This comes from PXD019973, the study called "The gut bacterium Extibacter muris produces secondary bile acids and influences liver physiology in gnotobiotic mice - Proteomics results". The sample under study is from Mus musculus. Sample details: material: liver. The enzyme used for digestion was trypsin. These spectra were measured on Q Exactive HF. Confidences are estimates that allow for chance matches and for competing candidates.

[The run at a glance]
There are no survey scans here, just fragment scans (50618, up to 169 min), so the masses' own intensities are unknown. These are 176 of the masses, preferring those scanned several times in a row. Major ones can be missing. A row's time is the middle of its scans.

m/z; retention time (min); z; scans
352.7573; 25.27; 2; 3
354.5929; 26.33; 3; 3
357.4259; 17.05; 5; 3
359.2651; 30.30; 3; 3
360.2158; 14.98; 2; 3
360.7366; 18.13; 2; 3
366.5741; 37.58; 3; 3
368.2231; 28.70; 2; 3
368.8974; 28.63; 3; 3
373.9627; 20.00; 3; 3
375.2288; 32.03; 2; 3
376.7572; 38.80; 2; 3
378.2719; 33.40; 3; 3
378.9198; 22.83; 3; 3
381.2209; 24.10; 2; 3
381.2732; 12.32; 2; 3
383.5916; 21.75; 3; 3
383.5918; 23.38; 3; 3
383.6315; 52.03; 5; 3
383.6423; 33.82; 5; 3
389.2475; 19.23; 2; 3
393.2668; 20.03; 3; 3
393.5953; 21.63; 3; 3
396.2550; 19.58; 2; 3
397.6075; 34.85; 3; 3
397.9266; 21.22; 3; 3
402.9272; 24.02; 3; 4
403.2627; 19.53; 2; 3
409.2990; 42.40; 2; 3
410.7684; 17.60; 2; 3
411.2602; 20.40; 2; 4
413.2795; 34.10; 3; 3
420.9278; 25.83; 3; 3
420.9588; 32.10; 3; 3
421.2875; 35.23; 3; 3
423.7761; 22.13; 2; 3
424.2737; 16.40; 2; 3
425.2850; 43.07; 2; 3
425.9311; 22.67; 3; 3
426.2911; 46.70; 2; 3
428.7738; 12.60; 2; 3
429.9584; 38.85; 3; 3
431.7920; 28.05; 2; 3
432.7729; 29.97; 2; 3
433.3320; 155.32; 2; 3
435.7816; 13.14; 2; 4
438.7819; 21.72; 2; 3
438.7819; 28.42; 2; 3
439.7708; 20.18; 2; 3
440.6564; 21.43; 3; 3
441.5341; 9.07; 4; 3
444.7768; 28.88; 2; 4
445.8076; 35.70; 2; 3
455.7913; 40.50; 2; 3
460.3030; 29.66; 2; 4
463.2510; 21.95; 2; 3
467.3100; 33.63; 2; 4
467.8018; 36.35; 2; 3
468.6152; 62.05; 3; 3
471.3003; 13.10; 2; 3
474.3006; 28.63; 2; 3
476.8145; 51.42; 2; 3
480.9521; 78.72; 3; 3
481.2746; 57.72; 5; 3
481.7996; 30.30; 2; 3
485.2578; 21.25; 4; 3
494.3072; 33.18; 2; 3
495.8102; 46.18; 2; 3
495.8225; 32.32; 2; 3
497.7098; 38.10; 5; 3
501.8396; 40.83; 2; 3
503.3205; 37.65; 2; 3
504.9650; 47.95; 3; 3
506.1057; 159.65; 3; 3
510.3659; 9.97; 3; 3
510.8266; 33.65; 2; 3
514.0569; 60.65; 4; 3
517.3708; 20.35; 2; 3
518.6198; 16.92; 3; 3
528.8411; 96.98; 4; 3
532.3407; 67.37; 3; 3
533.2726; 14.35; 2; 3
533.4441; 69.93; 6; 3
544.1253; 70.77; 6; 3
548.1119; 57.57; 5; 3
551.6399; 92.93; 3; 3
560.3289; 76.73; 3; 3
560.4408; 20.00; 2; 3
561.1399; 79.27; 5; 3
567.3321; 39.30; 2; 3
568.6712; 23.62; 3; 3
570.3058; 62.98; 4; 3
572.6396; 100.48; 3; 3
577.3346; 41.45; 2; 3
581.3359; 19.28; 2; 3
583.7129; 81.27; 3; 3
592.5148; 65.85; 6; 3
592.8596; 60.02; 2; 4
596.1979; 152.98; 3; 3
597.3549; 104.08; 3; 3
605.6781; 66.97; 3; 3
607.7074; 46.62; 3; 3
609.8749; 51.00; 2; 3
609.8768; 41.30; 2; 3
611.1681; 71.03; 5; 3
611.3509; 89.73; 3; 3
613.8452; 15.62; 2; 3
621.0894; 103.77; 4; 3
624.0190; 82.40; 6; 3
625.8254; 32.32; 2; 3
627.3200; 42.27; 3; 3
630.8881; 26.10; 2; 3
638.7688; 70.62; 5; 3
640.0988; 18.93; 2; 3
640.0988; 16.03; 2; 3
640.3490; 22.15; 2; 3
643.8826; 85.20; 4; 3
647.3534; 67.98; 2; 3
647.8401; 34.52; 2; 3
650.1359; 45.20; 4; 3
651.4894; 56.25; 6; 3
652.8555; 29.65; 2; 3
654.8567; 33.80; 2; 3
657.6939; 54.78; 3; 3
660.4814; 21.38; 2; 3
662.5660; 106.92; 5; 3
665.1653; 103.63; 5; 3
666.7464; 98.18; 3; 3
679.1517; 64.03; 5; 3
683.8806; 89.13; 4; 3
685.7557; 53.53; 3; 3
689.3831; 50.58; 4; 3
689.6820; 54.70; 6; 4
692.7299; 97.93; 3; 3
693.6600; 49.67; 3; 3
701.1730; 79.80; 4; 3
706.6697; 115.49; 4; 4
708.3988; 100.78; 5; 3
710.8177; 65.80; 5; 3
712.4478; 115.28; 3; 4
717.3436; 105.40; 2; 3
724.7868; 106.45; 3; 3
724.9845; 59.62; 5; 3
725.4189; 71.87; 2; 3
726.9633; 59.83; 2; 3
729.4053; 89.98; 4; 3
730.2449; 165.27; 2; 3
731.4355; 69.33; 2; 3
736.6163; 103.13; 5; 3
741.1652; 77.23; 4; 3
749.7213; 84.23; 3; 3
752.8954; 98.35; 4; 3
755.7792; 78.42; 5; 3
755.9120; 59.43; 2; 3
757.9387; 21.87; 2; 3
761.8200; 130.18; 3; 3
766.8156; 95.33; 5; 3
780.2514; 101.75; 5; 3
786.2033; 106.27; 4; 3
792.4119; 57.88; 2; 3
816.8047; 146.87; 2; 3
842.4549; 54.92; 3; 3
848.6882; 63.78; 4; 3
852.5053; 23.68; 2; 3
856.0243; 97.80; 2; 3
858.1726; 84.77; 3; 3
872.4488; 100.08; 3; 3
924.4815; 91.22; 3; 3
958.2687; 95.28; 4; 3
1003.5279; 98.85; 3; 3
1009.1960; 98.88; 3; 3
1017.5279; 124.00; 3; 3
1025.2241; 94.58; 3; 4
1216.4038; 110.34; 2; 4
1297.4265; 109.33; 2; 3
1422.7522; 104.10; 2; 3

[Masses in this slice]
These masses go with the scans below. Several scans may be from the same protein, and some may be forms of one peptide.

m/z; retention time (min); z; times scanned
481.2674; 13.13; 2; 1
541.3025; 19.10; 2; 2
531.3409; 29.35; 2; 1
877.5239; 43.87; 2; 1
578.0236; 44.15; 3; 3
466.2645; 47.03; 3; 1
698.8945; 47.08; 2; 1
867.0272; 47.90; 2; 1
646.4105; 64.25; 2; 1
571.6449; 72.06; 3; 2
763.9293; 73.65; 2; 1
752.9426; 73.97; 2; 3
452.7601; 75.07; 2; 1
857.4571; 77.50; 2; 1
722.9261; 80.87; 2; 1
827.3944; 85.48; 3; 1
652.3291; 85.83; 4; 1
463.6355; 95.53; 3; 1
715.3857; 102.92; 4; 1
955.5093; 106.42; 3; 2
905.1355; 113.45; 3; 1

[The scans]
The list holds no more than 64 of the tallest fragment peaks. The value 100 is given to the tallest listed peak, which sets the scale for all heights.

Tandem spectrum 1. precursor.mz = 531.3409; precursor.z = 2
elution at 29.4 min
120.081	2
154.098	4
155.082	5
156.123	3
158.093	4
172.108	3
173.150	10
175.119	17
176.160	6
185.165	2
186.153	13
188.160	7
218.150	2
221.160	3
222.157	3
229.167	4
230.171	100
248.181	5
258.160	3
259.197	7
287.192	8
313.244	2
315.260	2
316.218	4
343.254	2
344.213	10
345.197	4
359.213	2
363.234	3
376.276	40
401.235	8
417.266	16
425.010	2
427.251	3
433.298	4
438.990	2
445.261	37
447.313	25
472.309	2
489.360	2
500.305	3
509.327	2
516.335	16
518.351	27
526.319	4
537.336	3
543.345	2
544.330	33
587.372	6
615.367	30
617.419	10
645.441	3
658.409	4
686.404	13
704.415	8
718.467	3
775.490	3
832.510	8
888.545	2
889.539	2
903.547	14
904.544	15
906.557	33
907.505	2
Assignments: y1 +K[+229.1629] at 376.276, y2 +A at 447.313, y3 +A at 518.351, y4 +V at 617.419, y5 +T at 718.467, y6 +G at 775.490, b1 +[+229.1629]-G at 287.192, b2 +G at 344.213, b3 +T at 445.261, b4 +V at 544.330, b5 +A at 615.367, b6 +A at 686.404, b3-H2O at 427.251, b4-H2O at 526.319, a1 at 259.197, a2 at 316.218, a3 at 417.266, a4 at 516.335, a5 at 587.372, a6 at 658.409, whole tag at 230.171
Proposed peptide: [+229.1629]-GGTVAAK[+229.1629]
Posterior probability: 99%

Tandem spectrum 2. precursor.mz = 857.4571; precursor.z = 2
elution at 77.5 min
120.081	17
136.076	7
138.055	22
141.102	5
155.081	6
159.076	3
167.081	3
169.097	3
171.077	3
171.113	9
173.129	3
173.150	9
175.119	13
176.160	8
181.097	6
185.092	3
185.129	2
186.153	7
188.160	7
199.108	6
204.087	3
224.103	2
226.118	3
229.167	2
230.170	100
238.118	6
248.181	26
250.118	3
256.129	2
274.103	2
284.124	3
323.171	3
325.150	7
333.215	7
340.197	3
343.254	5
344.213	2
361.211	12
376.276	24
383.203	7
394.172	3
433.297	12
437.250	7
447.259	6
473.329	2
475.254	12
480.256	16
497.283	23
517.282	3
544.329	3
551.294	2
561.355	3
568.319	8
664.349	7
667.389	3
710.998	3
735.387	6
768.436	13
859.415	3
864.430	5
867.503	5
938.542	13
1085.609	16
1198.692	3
Assignments: y1 +K[+229.1629] at 376.276, y2 +G at 433.297, y3 +Q at 561.355, b1 +[+229.1629]-M at 361.211, b2 +N at 475.254, b6 at 859.415, y3-NH3 at 544.329, a1 at 333.215, a2 at 447.259, immonium F at 120.081, whole tag at 230.170
Proposed peptide: [+229.1629]-MNPQ[+0.9840]SAFFQGK[+229.1629]
Posterior probability: 80%
Lower-ranked matches: [+229.1629]-MN[+0.9840]PQSAFFQGK[+229.1629] (confidence 10%)

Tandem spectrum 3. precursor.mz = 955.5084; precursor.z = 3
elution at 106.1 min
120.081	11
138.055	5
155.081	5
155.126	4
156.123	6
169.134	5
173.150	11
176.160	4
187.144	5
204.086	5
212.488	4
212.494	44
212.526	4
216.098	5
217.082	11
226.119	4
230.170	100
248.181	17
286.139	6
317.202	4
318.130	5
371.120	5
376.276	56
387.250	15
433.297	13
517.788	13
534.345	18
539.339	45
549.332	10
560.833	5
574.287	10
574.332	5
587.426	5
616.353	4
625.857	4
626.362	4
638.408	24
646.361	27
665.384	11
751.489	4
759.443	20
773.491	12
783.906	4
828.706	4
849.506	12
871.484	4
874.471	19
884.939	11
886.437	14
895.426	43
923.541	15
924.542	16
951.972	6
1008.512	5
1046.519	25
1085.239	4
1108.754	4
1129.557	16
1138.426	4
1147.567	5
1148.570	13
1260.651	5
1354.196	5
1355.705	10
Assignments: y1 +K[+229.1629] at 376.276, y2 +G at 433.297, y3 +T at 534.345, y4 +M at 665.384, y6 +AL at 849.506, y17²⁺ at 1046.519, b1 +[+229.1629]-K[+229.1629] at 587.426, b3 +AD at 773.491, b3²⁺ at 387.250, b5²⁺ +C[+57.0215]T at 517.788, b6²⁺ +I at 574.332, b12²⁺ at 895.426, b13²⁺ +L at 951.972, b14²⁺ +L at 1008.512, whole tag at 230.170
Proposed peptide: [+229.1629]-K[+229.1629]ADC[+57.0215]TITMADSDLLALMTGK[+229.1629], carrying a sodium ion in place of a proton (+21.982 Da) at an undetermined site
Posterior probability: 90%

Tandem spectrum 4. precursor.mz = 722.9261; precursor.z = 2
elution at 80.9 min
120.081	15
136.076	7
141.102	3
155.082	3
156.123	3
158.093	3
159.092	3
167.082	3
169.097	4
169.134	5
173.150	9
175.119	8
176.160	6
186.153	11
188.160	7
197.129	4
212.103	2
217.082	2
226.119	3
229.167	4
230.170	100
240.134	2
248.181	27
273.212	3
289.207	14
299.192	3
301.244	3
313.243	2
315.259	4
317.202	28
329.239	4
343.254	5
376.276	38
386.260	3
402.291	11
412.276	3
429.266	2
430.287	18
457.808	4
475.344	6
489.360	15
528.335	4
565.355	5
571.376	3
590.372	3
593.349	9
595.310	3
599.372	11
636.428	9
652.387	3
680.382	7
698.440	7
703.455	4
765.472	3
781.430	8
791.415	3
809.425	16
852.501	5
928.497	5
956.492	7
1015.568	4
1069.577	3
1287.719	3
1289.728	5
Assignments: y1 +K[+229.1629] at 376.276, y2 +L at 489.360, y3 +F at 636.428, y4 +E at 765.472, y5 +S at 852.501, y6 +Y at 1015.568, b1 +[+229.1629]-S at 317.202, b2 +I at 430.287, b3 +Y at 593.349, b4 +S at 680.382, b5 +E at 809.425, b6 +F at 956.492, b7 +L at 1069.577, b2-H2O at 412.276, b5-H2O at 791.415, a1 at 289.207, a2 at 402.291, a3 at 565.355, a4 at 652.387, a5 at 781.430, a6 at 928.497, int SE at 217.082, immonium F at 120.081, immonium Y at 136.076, whole tag at 230.170
Proposed peptide: [+229.1629]-SIYSEFLK[+229.1629]
Posterior probability: 99%

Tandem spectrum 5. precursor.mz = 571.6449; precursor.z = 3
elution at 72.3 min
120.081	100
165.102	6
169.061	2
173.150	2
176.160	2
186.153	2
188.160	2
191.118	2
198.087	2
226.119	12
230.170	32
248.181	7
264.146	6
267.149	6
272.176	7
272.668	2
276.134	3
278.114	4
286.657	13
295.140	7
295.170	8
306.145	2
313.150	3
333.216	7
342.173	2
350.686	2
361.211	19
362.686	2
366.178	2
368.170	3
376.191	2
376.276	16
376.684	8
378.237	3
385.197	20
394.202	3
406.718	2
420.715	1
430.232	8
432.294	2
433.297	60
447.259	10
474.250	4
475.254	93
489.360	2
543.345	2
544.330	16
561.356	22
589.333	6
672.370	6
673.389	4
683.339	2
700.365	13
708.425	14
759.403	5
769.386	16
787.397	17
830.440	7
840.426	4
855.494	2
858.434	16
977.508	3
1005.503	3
Assignments: y1 +K[+229.1629] at 376.276, y2 +G at 433.297, y3 +Q at 561.356, y4 +F at 708.425, y5 +F at 855.494, b1 +[+229.1629]-M at 361.211, b2 +N at 475.254, b4 +PQ at 700.365, b5 +S at 787.397, b6 +A at 858.434, b7 +F at 1005.503, y3-H2O at 543.345, y3-NH3 at 544.330, y3-NH3²⁺ at 272.668, b4-NH3 at 683.339, b5-H2O at 769.386, b6-H2O at 840.426, a1 at 333.216, a2 at 447.259, a4 at 672.370, a5 at 759.403, a6 at 830.440, a7 at 977.508, int PQ at 226.119, int FQ at 276.134, int PQS-H2O at 295.140, int SAF at 306.145, int PQS at 313.150, immonium F at 120.081, whole tag at 230.170
Proposed peptide: [+229.1629]-MNPQSAFFQGK[+229.1629]
Posterior probability: 99%

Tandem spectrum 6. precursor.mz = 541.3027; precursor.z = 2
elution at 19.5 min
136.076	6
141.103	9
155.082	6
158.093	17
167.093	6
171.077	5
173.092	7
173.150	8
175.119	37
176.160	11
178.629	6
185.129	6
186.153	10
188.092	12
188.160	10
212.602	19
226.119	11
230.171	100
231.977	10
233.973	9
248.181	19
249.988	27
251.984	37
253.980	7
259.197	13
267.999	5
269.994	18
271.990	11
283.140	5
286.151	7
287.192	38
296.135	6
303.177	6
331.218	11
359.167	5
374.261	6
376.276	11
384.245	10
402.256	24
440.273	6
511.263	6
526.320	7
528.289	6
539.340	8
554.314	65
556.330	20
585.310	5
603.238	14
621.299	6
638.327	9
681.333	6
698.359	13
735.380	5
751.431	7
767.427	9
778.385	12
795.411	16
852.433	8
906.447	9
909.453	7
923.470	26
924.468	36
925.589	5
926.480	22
Assignments: none made
Proposed peptide: no peptide assigned

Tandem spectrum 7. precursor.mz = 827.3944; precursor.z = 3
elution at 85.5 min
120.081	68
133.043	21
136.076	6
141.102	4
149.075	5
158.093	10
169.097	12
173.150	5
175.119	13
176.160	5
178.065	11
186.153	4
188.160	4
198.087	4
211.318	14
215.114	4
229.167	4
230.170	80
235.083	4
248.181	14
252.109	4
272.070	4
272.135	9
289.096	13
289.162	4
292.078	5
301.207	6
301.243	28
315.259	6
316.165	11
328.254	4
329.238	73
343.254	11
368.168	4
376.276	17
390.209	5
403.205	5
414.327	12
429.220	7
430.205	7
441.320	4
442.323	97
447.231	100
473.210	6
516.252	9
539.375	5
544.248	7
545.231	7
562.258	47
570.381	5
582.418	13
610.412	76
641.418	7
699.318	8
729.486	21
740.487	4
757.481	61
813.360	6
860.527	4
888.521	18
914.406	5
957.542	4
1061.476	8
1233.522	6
Assignments: y1 +R at 175.119, y3 +GG at 289.162, y4 +T at 390.209, y5 +G at 447.231, y6 +N[+0.9840] at 562.258, y7 +H at 699.318, y8 +N at 813.360, y9 +T at 914.406, y10 +F at 1061.476, y12 +GD at 1233.522, b1 +[+229.1629]-V at 329.238, b2 +I at 442.323, b3 +P at 539.375, b4 +A at 610.412, b5 +F at 757.481, b6 +M at 888.521, y1-NH3 at 158.093, y2-NH3 at 215.114, y3-NH3 at 272.135, y5-H2O at 429.220, y5-NH3 at 430.205, y6-H2O at 544.248, y6-NH3 at 545.231, a1 at 301.243, a2 at 414.327, a4 at 582.418, a5 at 729.486, a6 at 860.527, int PA-CO at 141.102, int PA at 169.097, int NH at 252.109, int C[+57.0215]Q at 289.096, int MC[+57.0215] at 292.078, int PAF at 316.165, immonium F at 120.081, immonium C(cam) at 133.043, whole tag at 230.170
Proposed peptide: [+229.1629]-VIPAFMC[+57.0215]QAGDFTNHN[+0.9840]GTGGR
Posterior probability: 99%

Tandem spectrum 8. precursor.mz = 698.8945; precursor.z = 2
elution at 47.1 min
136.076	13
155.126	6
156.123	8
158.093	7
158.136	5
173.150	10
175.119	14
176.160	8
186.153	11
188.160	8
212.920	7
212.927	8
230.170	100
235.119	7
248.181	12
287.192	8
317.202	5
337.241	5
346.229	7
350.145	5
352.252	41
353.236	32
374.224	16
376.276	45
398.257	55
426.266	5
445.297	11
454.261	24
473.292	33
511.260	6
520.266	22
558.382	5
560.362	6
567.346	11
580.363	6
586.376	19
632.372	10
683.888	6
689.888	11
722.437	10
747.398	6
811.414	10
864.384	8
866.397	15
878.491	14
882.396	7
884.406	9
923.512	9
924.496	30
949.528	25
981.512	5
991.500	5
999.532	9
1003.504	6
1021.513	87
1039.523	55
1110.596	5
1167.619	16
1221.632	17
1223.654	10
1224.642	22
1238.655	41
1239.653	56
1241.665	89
Assignments: y1 +K[+229.1629] at 376.276, y5 at 811.414, y6 +L at 924.496, y8 +SV at 1110.596, b1 +[+229.1629]-G at 287.192, b2 +S at 374.224, b3 +V at 473.292, b4 +L at 586.376, b8 at 1021.513, b8-H2O at 1003.504, a2 at 346.229, a3 at 445.297, a4 at 558.382, parent-H2O²⁺ at 689.888, whole tag at 230.170
Proposed peptide: [+229.1629]-GSVLPNSDK[+229.1629] plus a sodium ion in place of a proton (+21.982 Da), site not determined
Posterior probability: 90%

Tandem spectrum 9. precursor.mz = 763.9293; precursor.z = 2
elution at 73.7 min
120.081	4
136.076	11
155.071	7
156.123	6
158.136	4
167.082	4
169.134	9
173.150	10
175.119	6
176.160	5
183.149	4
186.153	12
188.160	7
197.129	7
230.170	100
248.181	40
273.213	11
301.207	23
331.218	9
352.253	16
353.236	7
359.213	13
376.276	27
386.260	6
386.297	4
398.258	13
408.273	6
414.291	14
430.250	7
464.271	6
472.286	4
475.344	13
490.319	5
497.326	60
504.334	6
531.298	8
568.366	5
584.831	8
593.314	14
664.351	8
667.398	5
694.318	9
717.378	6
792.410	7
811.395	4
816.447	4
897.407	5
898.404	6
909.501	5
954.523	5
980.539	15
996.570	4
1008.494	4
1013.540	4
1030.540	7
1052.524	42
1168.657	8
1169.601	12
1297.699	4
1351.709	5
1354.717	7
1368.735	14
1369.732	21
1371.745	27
Assignments: y1 +K[+229.1629] at 376.276, y2 +V at 475.344, y6 at 996.570, y8 +AT at 1168.657, y8²⁺ at 584.831, b1 +[+229.1629]-E at 359.213, b2 +A at 430.250, b3 +T at 531.298, b4 +W at 717.378, b5 +V at 816.447, b7 +VD[+21.9819] at 1052.524, a1 at 331.218, whole tag at 230.170
Proposed peptide: [+229.1629]-EATWVVDVK[+229.1629] and a sodium ion in place of a proton (+21.982 Da), position not fixed by the fragments
Posterior probability: 90%

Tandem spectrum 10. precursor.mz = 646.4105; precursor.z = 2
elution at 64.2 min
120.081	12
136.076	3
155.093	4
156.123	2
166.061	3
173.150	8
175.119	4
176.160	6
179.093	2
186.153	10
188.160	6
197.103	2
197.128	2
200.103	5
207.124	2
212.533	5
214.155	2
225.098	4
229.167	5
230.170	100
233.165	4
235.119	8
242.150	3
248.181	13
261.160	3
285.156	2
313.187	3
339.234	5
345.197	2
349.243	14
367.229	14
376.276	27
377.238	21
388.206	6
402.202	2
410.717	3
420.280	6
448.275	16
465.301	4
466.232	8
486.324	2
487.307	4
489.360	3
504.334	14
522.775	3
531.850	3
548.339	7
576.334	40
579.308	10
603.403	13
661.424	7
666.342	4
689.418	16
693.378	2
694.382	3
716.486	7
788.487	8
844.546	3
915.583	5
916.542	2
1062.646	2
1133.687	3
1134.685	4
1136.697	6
Assignments: y1 +K[+229.1629] at 376.276, y2 +Q at 504.334, y3 +V at 603.403, y4 +I at 716.486, y5 +Q at 844.546, y6 +A at 915.583, b1 +[+229.1629]-F at 377.238, b2 +A at 448.275, b3 +Q at 576.334, b4 +I at 689.418, b5 +V at 788.487, b6 +Q at 916.542, y2-H2O at 486.324, y2-NH3 at 487.307, a1 at 349.243, a2 at 420.280, a3 at 548.339, a4 at 661.424, int AQ at 200.103, int QI-CO at 214.155, int QI at 242.150, int AQI at 313.187, immonium F at 120.081, whole tag at 230.170
Proposed peptide: [+229.1629]-FAQIVQK[+229.1629]
Posterior probability: 99%

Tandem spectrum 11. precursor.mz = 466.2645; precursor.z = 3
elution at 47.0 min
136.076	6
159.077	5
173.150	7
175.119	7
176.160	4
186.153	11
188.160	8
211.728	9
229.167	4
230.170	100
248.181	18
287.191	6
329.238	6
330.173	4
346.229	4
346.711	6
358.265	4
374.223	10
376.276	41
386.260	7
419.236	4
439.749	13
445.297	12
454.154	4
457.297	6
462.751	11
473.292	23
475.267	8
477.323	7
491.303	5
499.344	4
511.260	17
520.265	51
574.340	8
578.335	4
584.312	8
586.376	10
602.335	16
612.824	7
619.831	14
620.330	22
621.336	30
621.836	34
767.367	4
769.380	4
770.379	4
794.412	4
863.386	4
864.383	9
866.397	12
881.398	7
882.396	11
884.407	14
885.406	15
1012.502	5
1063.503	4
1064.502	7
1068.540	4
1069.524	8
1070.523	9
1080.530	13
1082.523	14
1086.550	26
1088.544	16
Assignments: none made
Proposed peptide: none found

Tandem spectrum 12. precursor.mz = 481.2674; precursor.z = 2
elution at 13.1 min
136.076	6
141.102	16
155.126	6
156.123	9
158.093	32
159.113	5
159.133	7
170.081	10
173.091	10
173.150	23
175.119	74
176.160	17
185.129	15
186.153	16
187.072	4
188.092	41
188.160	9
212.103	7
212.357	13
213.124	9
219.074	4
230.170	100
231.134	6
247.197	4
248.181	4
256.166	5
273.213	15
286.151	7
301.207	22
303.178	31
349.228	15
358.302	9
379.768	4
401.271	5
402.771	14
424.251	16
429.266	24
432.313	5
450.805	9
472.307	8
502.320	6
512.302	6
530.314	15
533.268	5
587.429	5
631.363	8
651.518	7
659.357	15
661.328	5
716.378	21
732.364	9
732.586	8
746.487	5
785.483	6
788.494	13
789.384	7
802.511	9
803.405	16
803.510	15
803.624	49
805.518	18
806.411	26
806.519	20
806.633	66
Assignments: y1 +R at 175.119, y3 +GA at 303.178, y5 +TE at 533.268, y6 +Q at 661.328, b1 +[+229.1629]-A at 301.207, b2 +Q at 429.266, b3 +T at 530.314, b4 +E at 659.357, b5 +G at 716.378, y1-NH3 at 158.093, y3-NH3 at 286.151, b3-H2O at 512.302, a1 at 273.213, a2 at 401.271, a3 at 502.320, a4 at 631.363, whole tag at 230.170
Proposed peptide: [+229.1629]-AQTEGAR
Posterior probability: 99%

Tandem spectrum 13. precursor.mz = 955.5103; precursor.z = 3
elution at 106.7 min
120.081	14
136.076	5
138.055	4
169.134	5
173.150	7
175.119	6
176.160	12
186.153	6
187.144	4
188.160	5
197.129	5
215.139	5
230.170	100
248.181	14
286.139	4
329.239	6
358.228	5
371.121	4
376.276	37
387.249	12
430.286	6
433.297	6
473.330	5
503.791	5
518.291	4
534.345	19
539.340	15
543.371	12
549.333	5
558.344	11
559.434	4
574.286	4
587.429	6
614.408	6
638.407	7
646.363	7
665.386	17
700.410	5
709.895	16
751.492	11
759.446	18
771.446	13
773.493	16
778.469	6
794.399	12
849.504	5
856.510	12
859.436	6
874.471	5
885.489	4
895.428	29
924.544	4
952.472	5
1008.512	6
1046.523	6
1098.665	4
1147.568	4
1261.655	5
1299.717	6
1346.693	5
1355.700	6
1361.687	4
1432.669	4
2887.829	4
The same precursor as scan 3. A modification may sit on another residue here, which would move the fragments between the two sites. Shared peaks include scan 3's b12²⁺, b14²⁺, y1, y2, y3, y4, y6 and y17²⁺.
Assignments: y1 +K[+229.1629] at 376.276, y2 +G at 433.297, y3 +T at 534.345, y4 +M at 665.386, y5 +L at 778.469, y6 +A at 849.504, y10 at 1299.717, y14²⁺ at 859.436, y17²⁺ +C[+57.0215]TI at 1046.523, b1 +[+229.1629]-K[+229.1629] at 587.429, b3 +AD at 773.493, b3²⁺ at 387.249, b12²⁺ at 895.428, b14²⁺ +LL at 1008.512, a1 at 559.434, whole tag at 230.170
Proposed peptide: [+229.1629]-K[+229.1629]ADC[+57.0215]TITMADSDLLALMTGK[+229.1629] with a sodium ion in place of a proton (+21.982 Da); the site is not settled
Posterior probability: 90%

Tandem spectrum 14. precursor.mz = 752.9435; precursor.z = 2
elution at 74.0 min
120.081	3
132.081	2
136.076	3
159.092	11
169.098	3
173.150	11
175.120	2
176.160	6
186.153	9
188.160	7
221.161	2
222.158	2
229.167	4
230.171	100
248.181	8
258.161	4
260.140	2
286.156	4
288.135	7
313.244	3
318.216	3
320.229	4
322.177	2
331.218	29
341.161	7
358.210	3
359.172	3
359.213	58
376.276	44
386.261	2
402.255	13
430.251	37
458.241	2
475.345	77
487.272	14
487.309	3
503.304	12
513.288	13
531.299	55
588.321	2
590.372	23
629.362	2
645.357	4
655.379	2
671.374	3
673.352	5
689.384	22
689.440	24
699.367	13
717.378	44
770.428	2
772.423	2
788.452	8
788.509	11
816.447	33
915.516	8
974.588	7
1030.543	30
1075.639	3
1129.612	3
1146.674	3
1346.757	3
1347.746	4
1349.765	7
Against scan 9, the neutral mass is about 21.97 Da lighter. Recurring here: that scan's b1, b2, b3, b4, b5, y1 and y2. Shifted by that mass: scan 9's b7 to 1030.543, y6 to 974.588, y8 to 1146.674.
Assignments: y1 +K[+229.1629] at 376.276, y2 +V at 475.345, y3 +D at 590.372, y4 +V at 689.440, y5 +V at 788.509, y6 +W at 974.588, y7 +T at 1075.639, y8 +A at 1146.674, b1 +[+229.1629]-E at 359.213, b2 +A at 430.251, b3 +T at 531.299, b4 +W at 717.378, b5 +V at 816.447, b6 +V at 915.516, b7 +D at 1030.543, b8 +V at 1129.612, b3-H2O at 513.288, b4-H2O at 699.367, a1 at 331.218, a2 at 402.255, a3 at 503.304, a4 at 689.384, a5 at 788.452, int WV-CO at 258.161, int TW-CO at 260.140, int WV at 286.156, int TW at 288.135, int ATW-H2O at 341.161, int ATW at 359.172, int ATWV at 458.241, immonium W at 159.092, whole tag at 230.171
Proposed peptide: [+229.1629]-EATWVVDVK[+229.1629]
Posterior probability: 99%

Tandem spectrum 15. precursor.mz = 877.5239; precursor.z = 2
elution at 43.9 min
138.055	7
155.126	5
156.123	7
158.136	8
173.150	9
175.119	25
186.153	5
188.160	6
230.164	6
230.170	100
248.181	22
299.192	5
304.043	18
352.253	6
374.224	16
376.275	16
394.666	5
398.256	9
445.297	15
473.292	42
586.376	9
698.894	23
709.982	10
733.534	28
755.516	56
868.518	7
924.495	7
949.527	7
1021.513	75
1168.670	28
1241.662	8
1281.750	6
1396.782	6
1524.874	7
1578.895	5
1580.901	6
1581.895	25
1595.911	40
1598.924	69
Compared with scan 8, the neutral mass is about 357.26 Da heavier. The peaks in common include scan 8's b2, b3, b4, b8 and y1. Moved by the same mass: that scan's y5 to 1168.670 (y6 here), y6 to 1281.750 (y7 here).
Assignments: y1 +K[+229.1629] at 376.275, y2 +K[+229.1629] at 733.534, y6 at 1168.670, y7 +L at 1281.750, b2 +[+229.1629]-GS at 374.224, b3 +V at 473.292, b4 +L at 586.376, b8 at 1021.513, a3 at 445.297, parent-H2O²⁺ at 868.518, whole tag at 230.170
Proposed peptide: [+229.1629]-GSVLPNSDK[+229.1629]K[+229.1629] with a sodium ion in place of a proton (+21.982 Da) (unlocalised)
Posterior probability: 90%

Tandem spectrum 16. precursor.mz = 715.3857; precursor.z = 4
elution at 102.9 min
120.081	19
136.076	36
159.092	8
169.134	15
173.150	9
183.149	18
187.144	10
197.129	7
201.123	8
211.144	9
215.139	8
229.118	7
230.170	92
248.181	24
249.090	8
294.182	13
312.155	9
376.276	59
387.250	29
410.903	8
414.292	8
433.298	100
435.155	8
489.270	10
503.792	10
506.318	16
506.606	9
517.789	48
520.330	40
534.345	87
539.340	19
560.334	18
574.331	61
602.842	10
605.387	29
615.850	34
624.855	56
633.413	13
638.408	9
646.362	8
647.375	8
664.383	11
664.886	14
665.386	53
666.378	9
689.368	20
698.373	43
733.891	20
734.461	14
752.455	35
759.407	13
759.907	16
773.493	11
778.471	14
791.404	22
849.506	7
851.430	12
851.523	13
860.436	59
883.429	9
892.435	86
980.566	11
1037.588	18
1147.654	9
Relative to scan 3, this peptide measures about 5.99 Da lighter. Shared peaks include scan 3's b3²⁺, b5²⁺, b6²⁺, y1, y2, y3, y4 and y6. Moved by the same mass, divided by the ion's charge: scan 3's b12²⁺ to 892.435.
Assignments: y1 +K[+229.1629] at 376.276, y2 +G at 433.298, y3 +T at 534.345, y4 +M at 665.386, y5 +L at 778.471, y6 +A at 849.506, b3 +[+229.1629]-K[+229.1629]AD at 773.493, b3²⁺ at 387.250, b5²⁺ +C[+57.0215]T at 517.789, b6 +I at 1147.654, b6²⁺ at 574.331, b7²⁺ +T at 624.855, b8²⁺ +M[+15.9949] at 698.373, b9²⁺ +A at 733.891, b10²⁺ +D at 791.404, b12²⁺ +SD at 892.435, y4-H2O at 647.375, b7-H2O²⁺ at 615.850, b8-H2O²⁺ at 689.368, b12-H2O²⁺ at 883.429, int TI-CO at 187.144, int TI-H2O at 197.129, int DL-CO at 201.123, int TI at 215.139, int DL at 229.118, int TM[+15.9949] at 249.090, int TM[+15.9949]AD at 435.155, whole tag at 230.170
Proposed peptide: [+229.1629]-K[+229.1629]ADC[+57.0215]TITM[+15.9949]ADSDLLALMTGK[+229.1629]
Posterior probability: 99%

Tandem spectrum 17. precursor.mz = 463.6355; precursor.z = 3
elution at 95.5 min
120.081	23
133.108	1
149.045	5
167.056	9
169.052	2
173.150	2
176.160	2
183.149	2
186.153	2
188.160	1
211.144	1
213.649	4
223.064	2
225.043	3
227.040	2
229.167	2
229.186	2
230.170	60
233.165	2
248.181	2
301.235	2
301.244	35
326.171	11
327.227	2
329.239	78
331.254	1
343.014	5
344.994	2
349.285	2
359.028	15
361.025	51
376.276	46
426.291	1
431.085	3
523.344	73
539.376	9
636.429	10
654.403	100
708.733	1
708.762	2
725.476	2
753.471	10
Assignments: y1 +K[+229.1629] at 376.276, y2 +F at 523.344, y3 +I at 636.429, b1 +[+229.1629]-V at 329.239, b2 +P at 426.291, b3 +L at 539.376, b4 +D at 654.403, b5 +V at 753.471, a1 at 301.244, a5 at 725.476, int PL-CO at 183.149, int PL at 211.144, int PLD at 326.171, immonium F at 120.081, whole tag at 230.170
Proposed peptide: [+229.1629]-VPLDVIFK[+229.1629]
Posterior probability: 99%

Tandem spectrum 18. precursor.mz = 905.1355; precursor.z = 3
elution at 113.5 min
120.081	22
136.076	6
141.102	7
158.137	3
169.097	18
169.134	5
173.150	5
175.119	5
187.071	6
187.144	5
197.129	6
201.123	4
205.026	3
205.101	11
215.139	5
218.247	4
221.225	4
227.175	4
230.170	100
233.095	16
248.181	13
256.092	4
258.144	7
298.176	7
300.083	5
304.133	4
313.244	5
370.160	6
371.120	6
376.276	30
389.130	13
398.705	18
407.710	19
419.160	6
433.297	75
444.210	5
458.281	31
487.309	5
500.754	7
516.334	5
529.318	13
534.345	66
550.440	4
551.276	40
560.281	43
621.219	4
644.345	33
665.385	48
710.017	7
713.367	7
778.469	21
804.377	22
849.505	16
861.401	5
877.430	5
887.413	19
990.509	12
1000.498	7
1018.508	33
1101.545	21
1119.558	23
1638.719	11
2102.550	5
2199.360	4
Compared with scan 16, the neutral mass is about 145.13 Da lighter. The peaks in common include that scan's y1, y2, y3, y4, y5 and y6.
Assignments: y1 +K[+229.1629] at 376.276, y2 +G at 433.297, y3 +T at 534.345, y4 +M at 665.385, y5 +L at 778.469, y6 +A at 849.505, b1 +[+229.1629]-K[+100.0160] at 458.281, b2 +A at 529.318, b3 +D at 644.345, b4 +C[+57.0215] at 804.377, b6 +TI at 1018.508, b7 +T at 1119.558, b7²⁺ at 560.281, b12 at 1638.719, y3-H2O at 516.334, b5-H2O at 887.413, b5-H2O²⁺ at 444.210, b6-H2O at 1000.498, b6-H2O²⁺ at 500.754, b7-H2O at 1101.545, b7-H2O²⁺ at 551.276, a6 at 990.509, int AD at 187.071, int TI-CO at 187.144, int TI-H2O at 197.129, int TM-CO at 205.101, int TI at 215.139, int LL at 227.175, int TM at 233.095, int TMA at 304.133, int ADSD at 389.130, int TMAD at 419.160, whole tag at 230.170
Proposed peptide: [+229.1629]-K[+100.0160]ADC[+57.0215]TITMADSDLLALMTGK[+229.1629]
Posterior probability: 90%

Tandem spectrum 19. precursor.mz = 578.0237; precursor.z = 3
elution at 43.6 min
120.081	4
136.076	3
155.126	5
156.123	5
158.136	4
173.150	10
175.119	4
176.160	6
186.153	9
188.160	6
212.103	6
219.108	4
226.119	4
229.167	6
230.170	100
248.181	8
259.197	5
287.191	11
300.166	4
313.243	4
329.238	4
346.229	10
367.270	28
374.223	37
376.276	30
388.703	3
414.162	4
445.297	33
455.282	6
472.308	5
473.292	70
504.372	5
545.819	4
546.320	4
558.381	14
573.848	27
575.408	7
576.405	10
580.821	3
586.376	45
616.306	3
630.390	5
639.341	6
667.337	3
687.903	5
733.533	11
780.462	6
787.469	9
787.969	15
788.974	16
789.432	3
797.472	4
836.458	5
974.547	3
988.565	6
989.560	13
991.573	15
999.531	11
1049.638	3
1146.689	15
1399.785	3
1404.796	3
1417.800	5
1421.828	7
Compared with scan 15, the neutral mass is about 21.98 Da lighter. Shared peaks include scan 15's b2, b3, b4, y1 and y2. Moved by the same mass: that scan's b8 to 999.531, y6 to 1146.689.
Assignments: y1 +K[+229.1629] at 376.276, y2 +K[+229.1629] at 733.533, y2²⁺ at 367.270, y5 +NSD at 1049.638, y6 +P at 1146.689, y6²⁺ at 573.848, y7²⁺ +L at 630.390, b1 +[+229.1629]-G at 287.191, b2 +S at 374.223, b3 +V at 473.292, b4 +L at 586.376, b6 +PN at 797.472, b8 +SD at 999.531, b3-H2O at 455.282, a1 at 259.197, a2 at 346.229, a3 at 445.297, a4 at 558.381, int PN at 212.103, int PNSD at 414.162, whole tag at 230.170
Proposed peptide: [+229.1629]-GSVLPNSDK[+229.1629]K[+229.1629]
Posterior probability: 99%

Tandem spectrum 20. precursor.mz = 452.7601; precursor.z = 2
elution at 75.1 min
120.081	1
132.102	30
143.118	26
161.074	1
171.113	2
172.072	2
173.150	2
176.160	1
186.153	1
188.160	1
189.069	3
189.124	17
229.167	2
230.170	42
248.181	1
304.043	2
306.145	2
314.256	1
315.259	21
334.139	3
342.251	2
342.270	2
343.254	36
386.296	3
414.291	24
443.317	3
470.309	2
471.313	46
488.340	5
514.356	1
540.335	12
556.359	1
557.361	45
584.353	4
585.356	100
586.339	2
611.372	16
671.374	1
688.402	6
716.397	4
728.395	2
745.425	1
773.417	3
Assignments: y1 +L at 132.102, y2 +G at 189.124, b1 +[+229.1629]-I at 343.254, b2 +A at 414.291, b3 +G at 471.313, b4 +N at 585.356, b5 +M at 716.397, b6 +G at 773.417, y2-H2O at 171.113, a1 at 315.259, a2 at 386.296, a3 at 443.317, a4 at 557.361, a5 at 688.402, a6 at 745.425, int MG-CO at 161.074, int GN at 172.072, int MG at 189.069, whole tag at 230.170
Proposed peptide: [+229.1629]-IAGNMGL
Posterior probability: 98%

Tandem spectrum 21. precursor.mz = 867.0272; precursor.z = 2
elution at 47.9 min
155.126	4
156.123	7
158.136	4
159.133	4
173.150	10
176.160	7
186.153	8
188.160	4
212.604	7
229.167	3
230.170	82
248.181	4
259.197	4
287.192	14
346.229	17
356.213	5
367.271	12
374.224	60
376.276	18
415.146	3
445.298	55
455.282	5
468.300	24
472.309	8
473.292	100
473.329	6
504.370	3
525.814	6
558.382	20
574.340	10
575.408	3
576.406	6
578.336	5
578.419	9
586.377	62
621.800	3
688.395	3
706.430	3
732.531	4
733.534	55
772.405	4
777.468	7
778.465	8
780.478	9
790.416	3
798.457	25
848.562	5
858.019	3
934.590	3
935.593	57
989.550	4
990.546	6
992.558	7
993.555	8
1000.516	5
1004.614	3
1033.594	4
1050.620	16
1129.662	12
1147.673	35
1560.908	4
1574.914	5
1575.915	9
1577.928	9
Relative to scan 19, this peptide measures about 0.99 Da heavier. Recurring here: scan 19's b1, b2, b3, b4, y1 and y2. Shifted by that mass, divided by the ion's charge: scan 19's b6 to 798.457, b8 to 1000.516, y5 to 1050.620, y6 to 1147.673, y6²⁺ to 574.340.
Assignments: y1 +K[+229.1629] at 376.276, y2 +K[+229.1629] at 733.534, y3 +D at 848.562, y4 +S at 935.593, y5 +N[+0.9840] at 1050.620, y5²⁺ at 525.814, y6 +P at 1147.673, y6²⁺ at 574.340, b1 +[+229.1629]-G at 287.192, b2 +S at 374.224, b3 +V at 473.292, b4 +L at 586.377, b6 +PN[+0.9840] at 798.457, b8 +SD at 1000.516, y5-NH3 at 1033.594, y6-H2O at 1129.662, b2-H2O at 356.213, b3-H2O at 455.282, a1 at 259.197, a2 at 346.229, a3 at 445.298, a4 at 558.382, parent-H2O²⁺ at 858.019, int PN[+0.9840]SD at 415.146, int PN[+0.9840]SDK[+229.1629] at 772.405, whole tag at 230.170
Proposed peptide: [+229.1629]-GSVLPN[+0.9840]SDK[+229.1629]K[+229.1629]
Posterior probability: 99%

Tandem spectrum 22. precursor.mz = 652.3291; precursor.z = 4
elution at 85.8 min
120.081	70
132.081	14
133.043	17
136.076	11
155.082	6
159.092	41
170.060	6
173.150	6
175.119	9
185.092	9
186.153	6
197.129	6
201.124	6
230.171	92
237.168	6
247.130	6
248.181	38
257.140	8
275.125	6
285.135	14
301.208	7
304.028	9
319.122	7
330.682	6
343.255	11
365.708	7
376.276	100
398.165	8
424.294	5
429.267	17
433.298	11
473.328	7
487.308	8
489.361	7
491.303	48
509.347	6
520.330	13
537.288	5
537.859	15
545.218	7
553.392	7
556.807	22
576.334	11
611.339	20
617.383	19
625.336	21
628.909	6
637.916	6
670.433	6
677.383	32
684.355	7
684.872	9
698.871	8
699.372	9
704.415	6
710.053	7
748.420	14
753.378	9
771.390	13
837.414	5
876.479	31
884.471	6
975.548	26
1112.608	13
Assignments: y1 +K[+229.1629] at 376.276, y2 +D at 491.303, y4 +C[+57.0215]W at 837.414, b1 +[+229.1629]-A at 301.208, b2 +Q at 429.267, b3 +F at 576.334, b4 +T at 677.383, b5 +A at 748.420, b6 +Q at 876.479, b7 +V at 975.548, b8 +H at 1112.608, b8²⁺ at 556.807, b9²⁺ +H at 625.336, b10²⁺ +F at 698.871, y3-NH3²⁺ at 330.682, int HH-CO at 247.130, int HF-CO at 257.140, int HH at 275.125, int HF at 285.135, int HFME at 545.218, immonium F at 120.081, immonium C(cam) at 133.043, immonium W at 159.092, whole tag at 230.171, b10²⁺ isotope at 699.372
Proposed peptide: [+229.1629]-AQFTAQVHHFMELC[+57.0215]WDK[+229.1629]
Posterior probability: 99%

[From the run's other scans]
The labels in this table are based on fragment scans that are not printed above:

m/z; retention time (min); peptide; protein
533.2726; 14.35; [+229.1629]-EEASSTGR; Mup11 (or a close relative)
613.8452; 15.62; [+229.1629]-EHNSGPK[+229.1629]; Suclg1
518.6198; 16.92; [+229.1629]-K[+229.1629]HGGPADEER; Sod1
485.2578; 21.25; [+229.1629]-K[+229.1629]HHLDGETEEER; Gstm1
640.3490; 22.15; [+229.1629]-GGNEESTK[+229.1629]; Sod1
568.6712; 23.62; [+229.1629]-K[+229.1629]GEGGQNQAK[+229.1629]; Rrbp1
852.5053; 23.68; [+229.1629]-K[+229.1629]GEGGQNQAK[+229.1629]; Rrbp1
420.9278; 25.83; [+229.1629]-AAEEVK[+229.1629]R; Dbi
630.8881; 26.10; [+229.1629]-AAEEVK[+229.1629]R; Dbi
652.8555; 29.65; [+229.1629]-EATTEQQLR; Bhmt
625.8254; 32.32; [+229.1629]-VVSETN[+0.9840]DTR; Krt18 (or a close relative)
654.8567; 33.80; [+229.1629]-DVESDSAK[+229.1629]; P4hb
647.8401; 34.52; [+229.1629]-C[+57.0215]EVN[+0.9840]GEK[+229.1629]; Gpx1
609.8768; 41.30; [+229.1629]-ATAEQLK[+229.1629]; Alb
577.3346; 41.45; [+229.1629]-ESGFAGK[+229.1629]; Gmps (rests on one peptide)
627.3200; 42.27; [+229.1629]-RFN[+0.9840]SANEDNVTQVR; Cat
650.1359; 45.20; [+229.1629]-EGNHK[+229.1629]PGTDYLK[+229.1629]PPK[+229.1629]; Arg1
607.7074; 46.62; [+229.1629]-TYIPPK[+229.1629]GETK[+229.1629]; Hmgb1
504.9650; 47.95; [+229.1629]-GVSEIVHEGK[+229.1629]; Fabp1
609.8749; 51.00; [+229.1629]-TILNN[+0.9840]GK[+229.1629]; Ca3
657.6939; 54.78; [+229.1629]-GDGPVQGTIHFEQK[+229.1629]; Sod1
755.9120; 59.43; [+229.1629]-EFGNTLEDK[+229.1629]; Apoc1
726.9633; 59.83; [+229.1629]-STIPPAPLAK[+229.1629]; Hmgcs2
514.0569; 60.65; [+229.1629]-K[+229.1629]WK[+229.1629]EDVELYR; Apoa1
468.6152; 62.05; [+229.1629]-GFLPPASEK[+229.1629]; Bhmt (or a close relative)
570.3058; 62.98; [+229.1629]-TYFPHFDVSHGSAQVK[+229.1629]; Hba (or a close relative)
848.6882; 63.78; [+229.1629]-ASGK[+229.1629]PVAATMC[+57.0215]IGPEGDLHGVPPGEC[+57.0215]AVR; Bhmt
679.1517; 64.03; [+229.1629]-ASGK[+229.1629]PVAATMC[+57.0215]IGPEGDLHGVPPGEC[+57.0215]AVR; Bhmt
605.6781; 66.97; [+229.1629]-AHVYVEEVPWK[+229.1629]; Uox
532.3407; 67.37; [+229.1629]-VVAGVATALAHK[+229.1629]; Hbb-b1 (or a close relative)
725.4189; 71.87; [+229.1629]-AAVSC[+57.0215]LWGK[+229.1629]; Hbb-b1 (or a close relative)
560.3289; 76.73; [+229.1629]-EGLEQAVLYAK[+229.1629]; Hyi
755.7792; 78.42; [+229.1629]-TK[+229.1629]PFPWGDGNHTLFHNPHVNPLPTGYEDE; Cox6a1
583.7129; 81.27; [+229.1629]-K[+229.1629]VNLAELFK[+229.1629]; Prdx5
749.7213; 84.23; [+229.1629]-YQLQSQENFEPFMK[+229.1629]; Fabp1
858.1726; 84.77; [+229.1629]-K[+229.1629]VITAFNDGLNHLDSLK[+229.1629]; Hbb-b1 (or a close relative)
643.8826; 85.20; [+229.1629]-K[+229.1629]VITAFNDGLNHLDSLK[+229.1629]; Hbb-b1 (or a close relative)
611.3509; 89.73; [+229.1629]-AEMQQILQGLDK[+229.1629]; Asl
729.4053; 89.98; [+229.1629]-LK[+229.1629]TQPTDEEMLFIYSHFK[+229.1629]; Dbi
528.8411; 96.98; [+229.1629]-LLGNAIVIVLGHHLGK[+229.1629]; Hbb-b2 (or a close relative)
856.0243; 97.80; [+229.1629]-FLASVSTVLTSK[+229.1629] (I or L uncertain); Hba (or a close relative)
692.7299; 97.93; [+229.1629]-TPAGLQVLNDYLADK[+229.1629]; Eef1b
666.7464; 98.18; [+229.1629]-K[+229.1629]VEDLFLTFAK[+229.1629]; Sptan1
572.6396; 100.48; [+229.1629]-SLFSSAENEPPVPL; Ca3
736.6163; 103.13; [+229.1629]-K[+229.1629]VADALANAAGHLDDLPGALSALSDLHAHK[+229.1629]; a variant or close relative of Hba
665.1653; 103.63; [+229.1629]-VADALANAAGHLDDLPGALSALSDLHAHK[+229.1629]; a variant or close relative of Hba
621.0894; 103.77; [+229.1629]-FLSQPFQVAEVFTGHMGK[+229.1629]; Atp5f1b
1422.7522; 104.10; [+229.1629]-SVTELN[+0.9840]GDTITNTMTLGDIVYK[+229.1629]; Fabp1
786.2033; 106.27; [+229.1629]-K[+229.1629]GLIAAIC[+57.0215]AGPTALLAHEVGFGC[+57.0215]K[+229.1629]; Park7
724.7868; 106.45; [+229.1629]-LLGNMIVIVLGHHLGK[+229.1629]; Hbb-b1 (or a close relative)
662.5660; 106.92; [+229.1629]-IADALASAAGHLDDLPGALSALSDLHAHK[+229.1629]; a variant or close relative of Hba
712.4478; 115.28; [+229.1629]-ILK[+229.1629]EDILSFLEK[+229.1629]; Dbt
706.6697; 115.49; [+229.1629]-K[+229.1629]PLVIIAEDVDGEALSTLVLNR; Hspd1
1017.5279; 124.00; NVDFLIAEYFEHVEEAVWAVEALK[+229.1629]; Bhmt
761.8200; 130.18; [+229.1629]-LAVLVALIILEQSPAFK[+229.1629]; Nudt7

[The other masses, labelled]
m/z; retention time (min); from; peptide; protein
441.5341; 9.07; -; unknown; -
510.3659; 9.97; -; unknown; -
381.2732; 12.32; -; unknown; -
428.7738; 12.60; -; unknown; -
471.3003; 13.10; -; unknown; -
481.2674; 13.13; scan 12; [+229.1629]-AQTEGAR; Aldh8a1
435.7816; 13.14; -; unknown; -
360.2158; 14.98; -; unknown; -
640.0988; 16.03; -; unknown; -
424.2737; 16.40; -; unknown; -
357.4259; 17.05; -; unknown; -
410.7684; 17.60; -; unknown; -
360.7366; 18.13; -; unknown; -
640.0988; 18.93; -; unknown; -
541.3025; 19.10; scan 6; unknown; -
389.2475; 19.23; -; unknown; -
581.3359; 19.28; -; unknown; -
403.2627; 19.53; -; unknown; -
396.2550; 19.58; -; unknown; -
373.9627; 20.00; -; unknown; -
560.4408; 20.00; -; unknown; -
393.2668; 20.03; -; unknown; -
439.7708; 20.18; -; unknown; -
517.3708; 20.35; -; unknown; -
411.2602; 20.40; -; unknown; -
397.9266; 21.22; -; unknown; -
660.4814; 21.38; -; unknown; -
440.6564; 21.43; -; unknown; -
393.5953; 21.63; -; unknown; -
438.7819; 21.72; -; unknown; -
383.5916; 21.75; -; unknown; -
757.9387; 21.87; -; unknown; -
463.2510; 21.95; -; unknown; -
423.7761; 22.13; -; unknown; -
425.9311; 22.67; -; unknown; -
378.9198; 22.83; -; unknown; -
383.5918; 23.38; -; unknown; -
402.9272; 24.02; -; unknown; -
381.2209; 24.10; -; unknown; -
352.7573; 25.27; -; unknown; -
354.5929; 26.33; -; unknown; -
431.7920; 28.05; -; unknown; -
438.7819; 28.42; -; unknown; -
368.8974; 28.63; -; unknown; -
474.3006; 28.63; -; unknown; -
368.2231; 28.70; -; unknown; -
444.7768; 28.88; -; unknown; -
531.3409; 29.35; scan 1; [+229.1629]-GGTVAAK[+229.1629]; Hsd17b4
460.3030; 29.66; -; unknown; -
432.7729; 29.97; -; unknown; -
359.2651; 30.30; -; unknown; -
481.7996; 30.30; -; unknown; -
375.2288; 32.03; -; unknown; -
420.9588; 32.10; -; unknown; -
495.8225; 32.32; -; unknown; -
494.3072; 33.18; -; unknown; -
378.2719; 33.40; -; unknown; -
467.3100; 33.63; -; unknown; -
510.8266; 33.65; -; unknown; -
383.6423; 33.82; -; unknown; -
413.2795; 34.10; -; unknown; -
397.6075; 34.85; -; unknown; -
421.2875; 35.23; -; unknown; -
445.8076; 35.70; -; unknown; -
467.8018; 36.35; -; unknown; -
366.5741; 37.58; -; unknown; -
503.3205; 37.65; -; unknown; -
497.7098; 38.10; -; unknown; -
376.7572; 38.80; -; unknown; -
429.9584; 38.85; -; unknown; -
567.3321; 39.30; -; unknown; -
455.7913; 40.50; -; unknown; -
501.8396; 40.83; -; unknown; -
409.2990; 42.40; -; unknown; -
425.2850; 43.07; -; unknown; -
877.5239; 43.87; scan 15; [+229.1629]-GSVLPNSDK[+229.1629]K[+229.1629] with a sodium ion in place of a proton (+21.982 Da) (unlocalised); Scp2
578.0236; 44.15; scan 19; [+229.1629]-GSVLPNSDK[+229.1629]K[+229.1629]; Scp2
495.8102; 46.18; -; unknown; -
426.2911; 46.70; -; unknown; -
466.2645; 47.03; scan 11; unknown; -
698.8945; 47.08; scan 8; [+229.1629]-GSVLPNSDK[+229.1629] and a sodium ion in place of a proton (+21.982 Da), position not fixed by the fragments; Scp2
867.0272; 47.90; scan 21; [+229.1629]-GSVLPN[+0.9840]SDK[+229.1629]K[+229.1629]; Scp2
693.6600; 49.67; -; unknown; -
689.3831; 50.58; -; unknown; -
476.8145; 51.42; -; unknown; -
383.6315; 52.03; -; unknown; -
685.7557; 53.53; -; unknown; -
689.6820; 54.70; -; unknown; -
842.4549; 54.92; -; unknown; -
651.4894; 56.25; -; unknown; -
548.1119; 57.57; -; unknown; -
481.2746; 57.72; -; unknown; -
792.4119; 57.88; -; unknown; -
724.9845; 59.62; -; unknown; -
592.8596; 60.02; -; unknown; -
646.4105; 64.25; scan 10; [+229.1629]-FAQIVQK[+229.1629]; Timm8b
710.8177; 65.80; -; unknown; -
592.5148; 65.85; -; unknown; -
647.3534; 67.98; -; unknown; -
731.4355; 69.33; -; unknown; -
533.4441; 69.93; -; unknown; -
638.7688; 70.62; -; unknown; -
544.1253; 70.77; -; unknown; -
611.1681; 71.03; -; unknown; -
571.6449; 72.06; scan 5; [+229.1629]-MNPQSAFFQGK[+229.1629]; Scp2
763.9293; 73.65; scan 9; [+229.1629]-EATWVVDVK[+229.1629] plus a sodium ion in place of a proton (+21.982 Da), site not determined; Scp2
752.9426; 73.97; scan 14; [+229.1629]-EATWVVDVK[+229.1629]; Scp2
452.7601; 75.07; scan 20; [+229.1629]-IAGNMGL; Scp2
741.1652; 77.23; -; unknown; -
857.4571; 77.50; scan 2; [+229.1629]-MNPQ[+0.9840]SAFFQGK[+229.1629] (site uncertain); Scp2
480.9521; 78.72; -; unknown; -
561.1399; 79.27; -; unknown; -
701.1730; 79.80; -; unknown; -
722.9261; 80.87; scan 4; [+229.1629]-SIYSEFLK[+229.1629]; Aldh8a1
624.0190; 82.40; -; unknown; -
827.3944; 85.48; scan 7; [+229.1629]-VIPAFMC[+57.0215]QAGDFTNHN[+0.9840]GTGGR; Ppif
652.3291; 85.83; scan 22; [+229.1629]-AQFTAQVHHFMELC[+57.0215]WDK[+229.1629]; Timm8b
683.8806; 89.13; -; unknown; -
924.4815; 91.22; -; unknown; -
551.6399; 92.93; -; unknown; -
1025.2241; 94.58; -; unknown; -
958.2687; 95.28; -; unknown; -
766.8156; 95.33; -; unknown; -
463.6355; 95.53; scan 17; [+229.1629]-VPLDVIFK[+229.1629]; Lamp2
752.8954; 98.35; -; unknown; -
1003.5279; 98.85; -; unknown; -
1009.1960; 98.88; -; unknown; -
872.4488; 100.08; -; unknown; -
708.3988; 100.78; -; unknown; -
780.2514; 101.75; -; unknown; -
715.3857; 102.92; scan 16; [+229.1629]-K[+229.1629]ADC[+57.0215]TITM[+15.9949]ADSDLLALMTGK[+229.1629]; Scp2
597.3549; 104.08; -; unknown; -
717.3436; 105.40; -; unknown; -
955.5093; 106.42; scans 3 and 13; [+229.1629]-K[+229.1629]ADC[+57.0215]TITMADSDLLALMTGK[+229.1629] plus a sodium ion in place of a proton (+21.982 Da), site not determined; Scp2
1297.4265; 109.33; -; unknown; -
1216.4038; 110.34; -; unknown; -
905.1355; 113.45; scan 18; [+229.1629]-K[+100.0160]ADC[+57.0215]TITMADSDLLALMTGK[+229.1629]; Scp2
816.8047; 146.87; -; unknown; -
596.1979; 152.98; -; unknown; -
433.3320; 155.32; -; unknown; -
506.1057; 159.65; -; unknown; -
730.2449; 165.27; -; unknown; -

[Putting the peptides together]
- Scans 2, 3, 5, 8, 9, 13, 14, 15, 16, 18, 19, 20 and 21: 6 peptides of Sterol carrier protein 2 (Scp2, P32020). These scans cover residues 471-479, 483-522 and 525-531 of its 547 residues.
- Scans 4 and 12: 2 peptides of 2-aminomuconic semialdehyde dehydrogenase (Aldh8a1, Q8BH00). These scans cover residues 298-305 and 345-351 of its 487 residues.
- Scans 10 and 22: 2 peptides of Mitochondrial import inner membrane translocase subunit Tim8 B (Timm8b, P62077). These scans cover residues 23-39 and 74-80 of its 83 residues.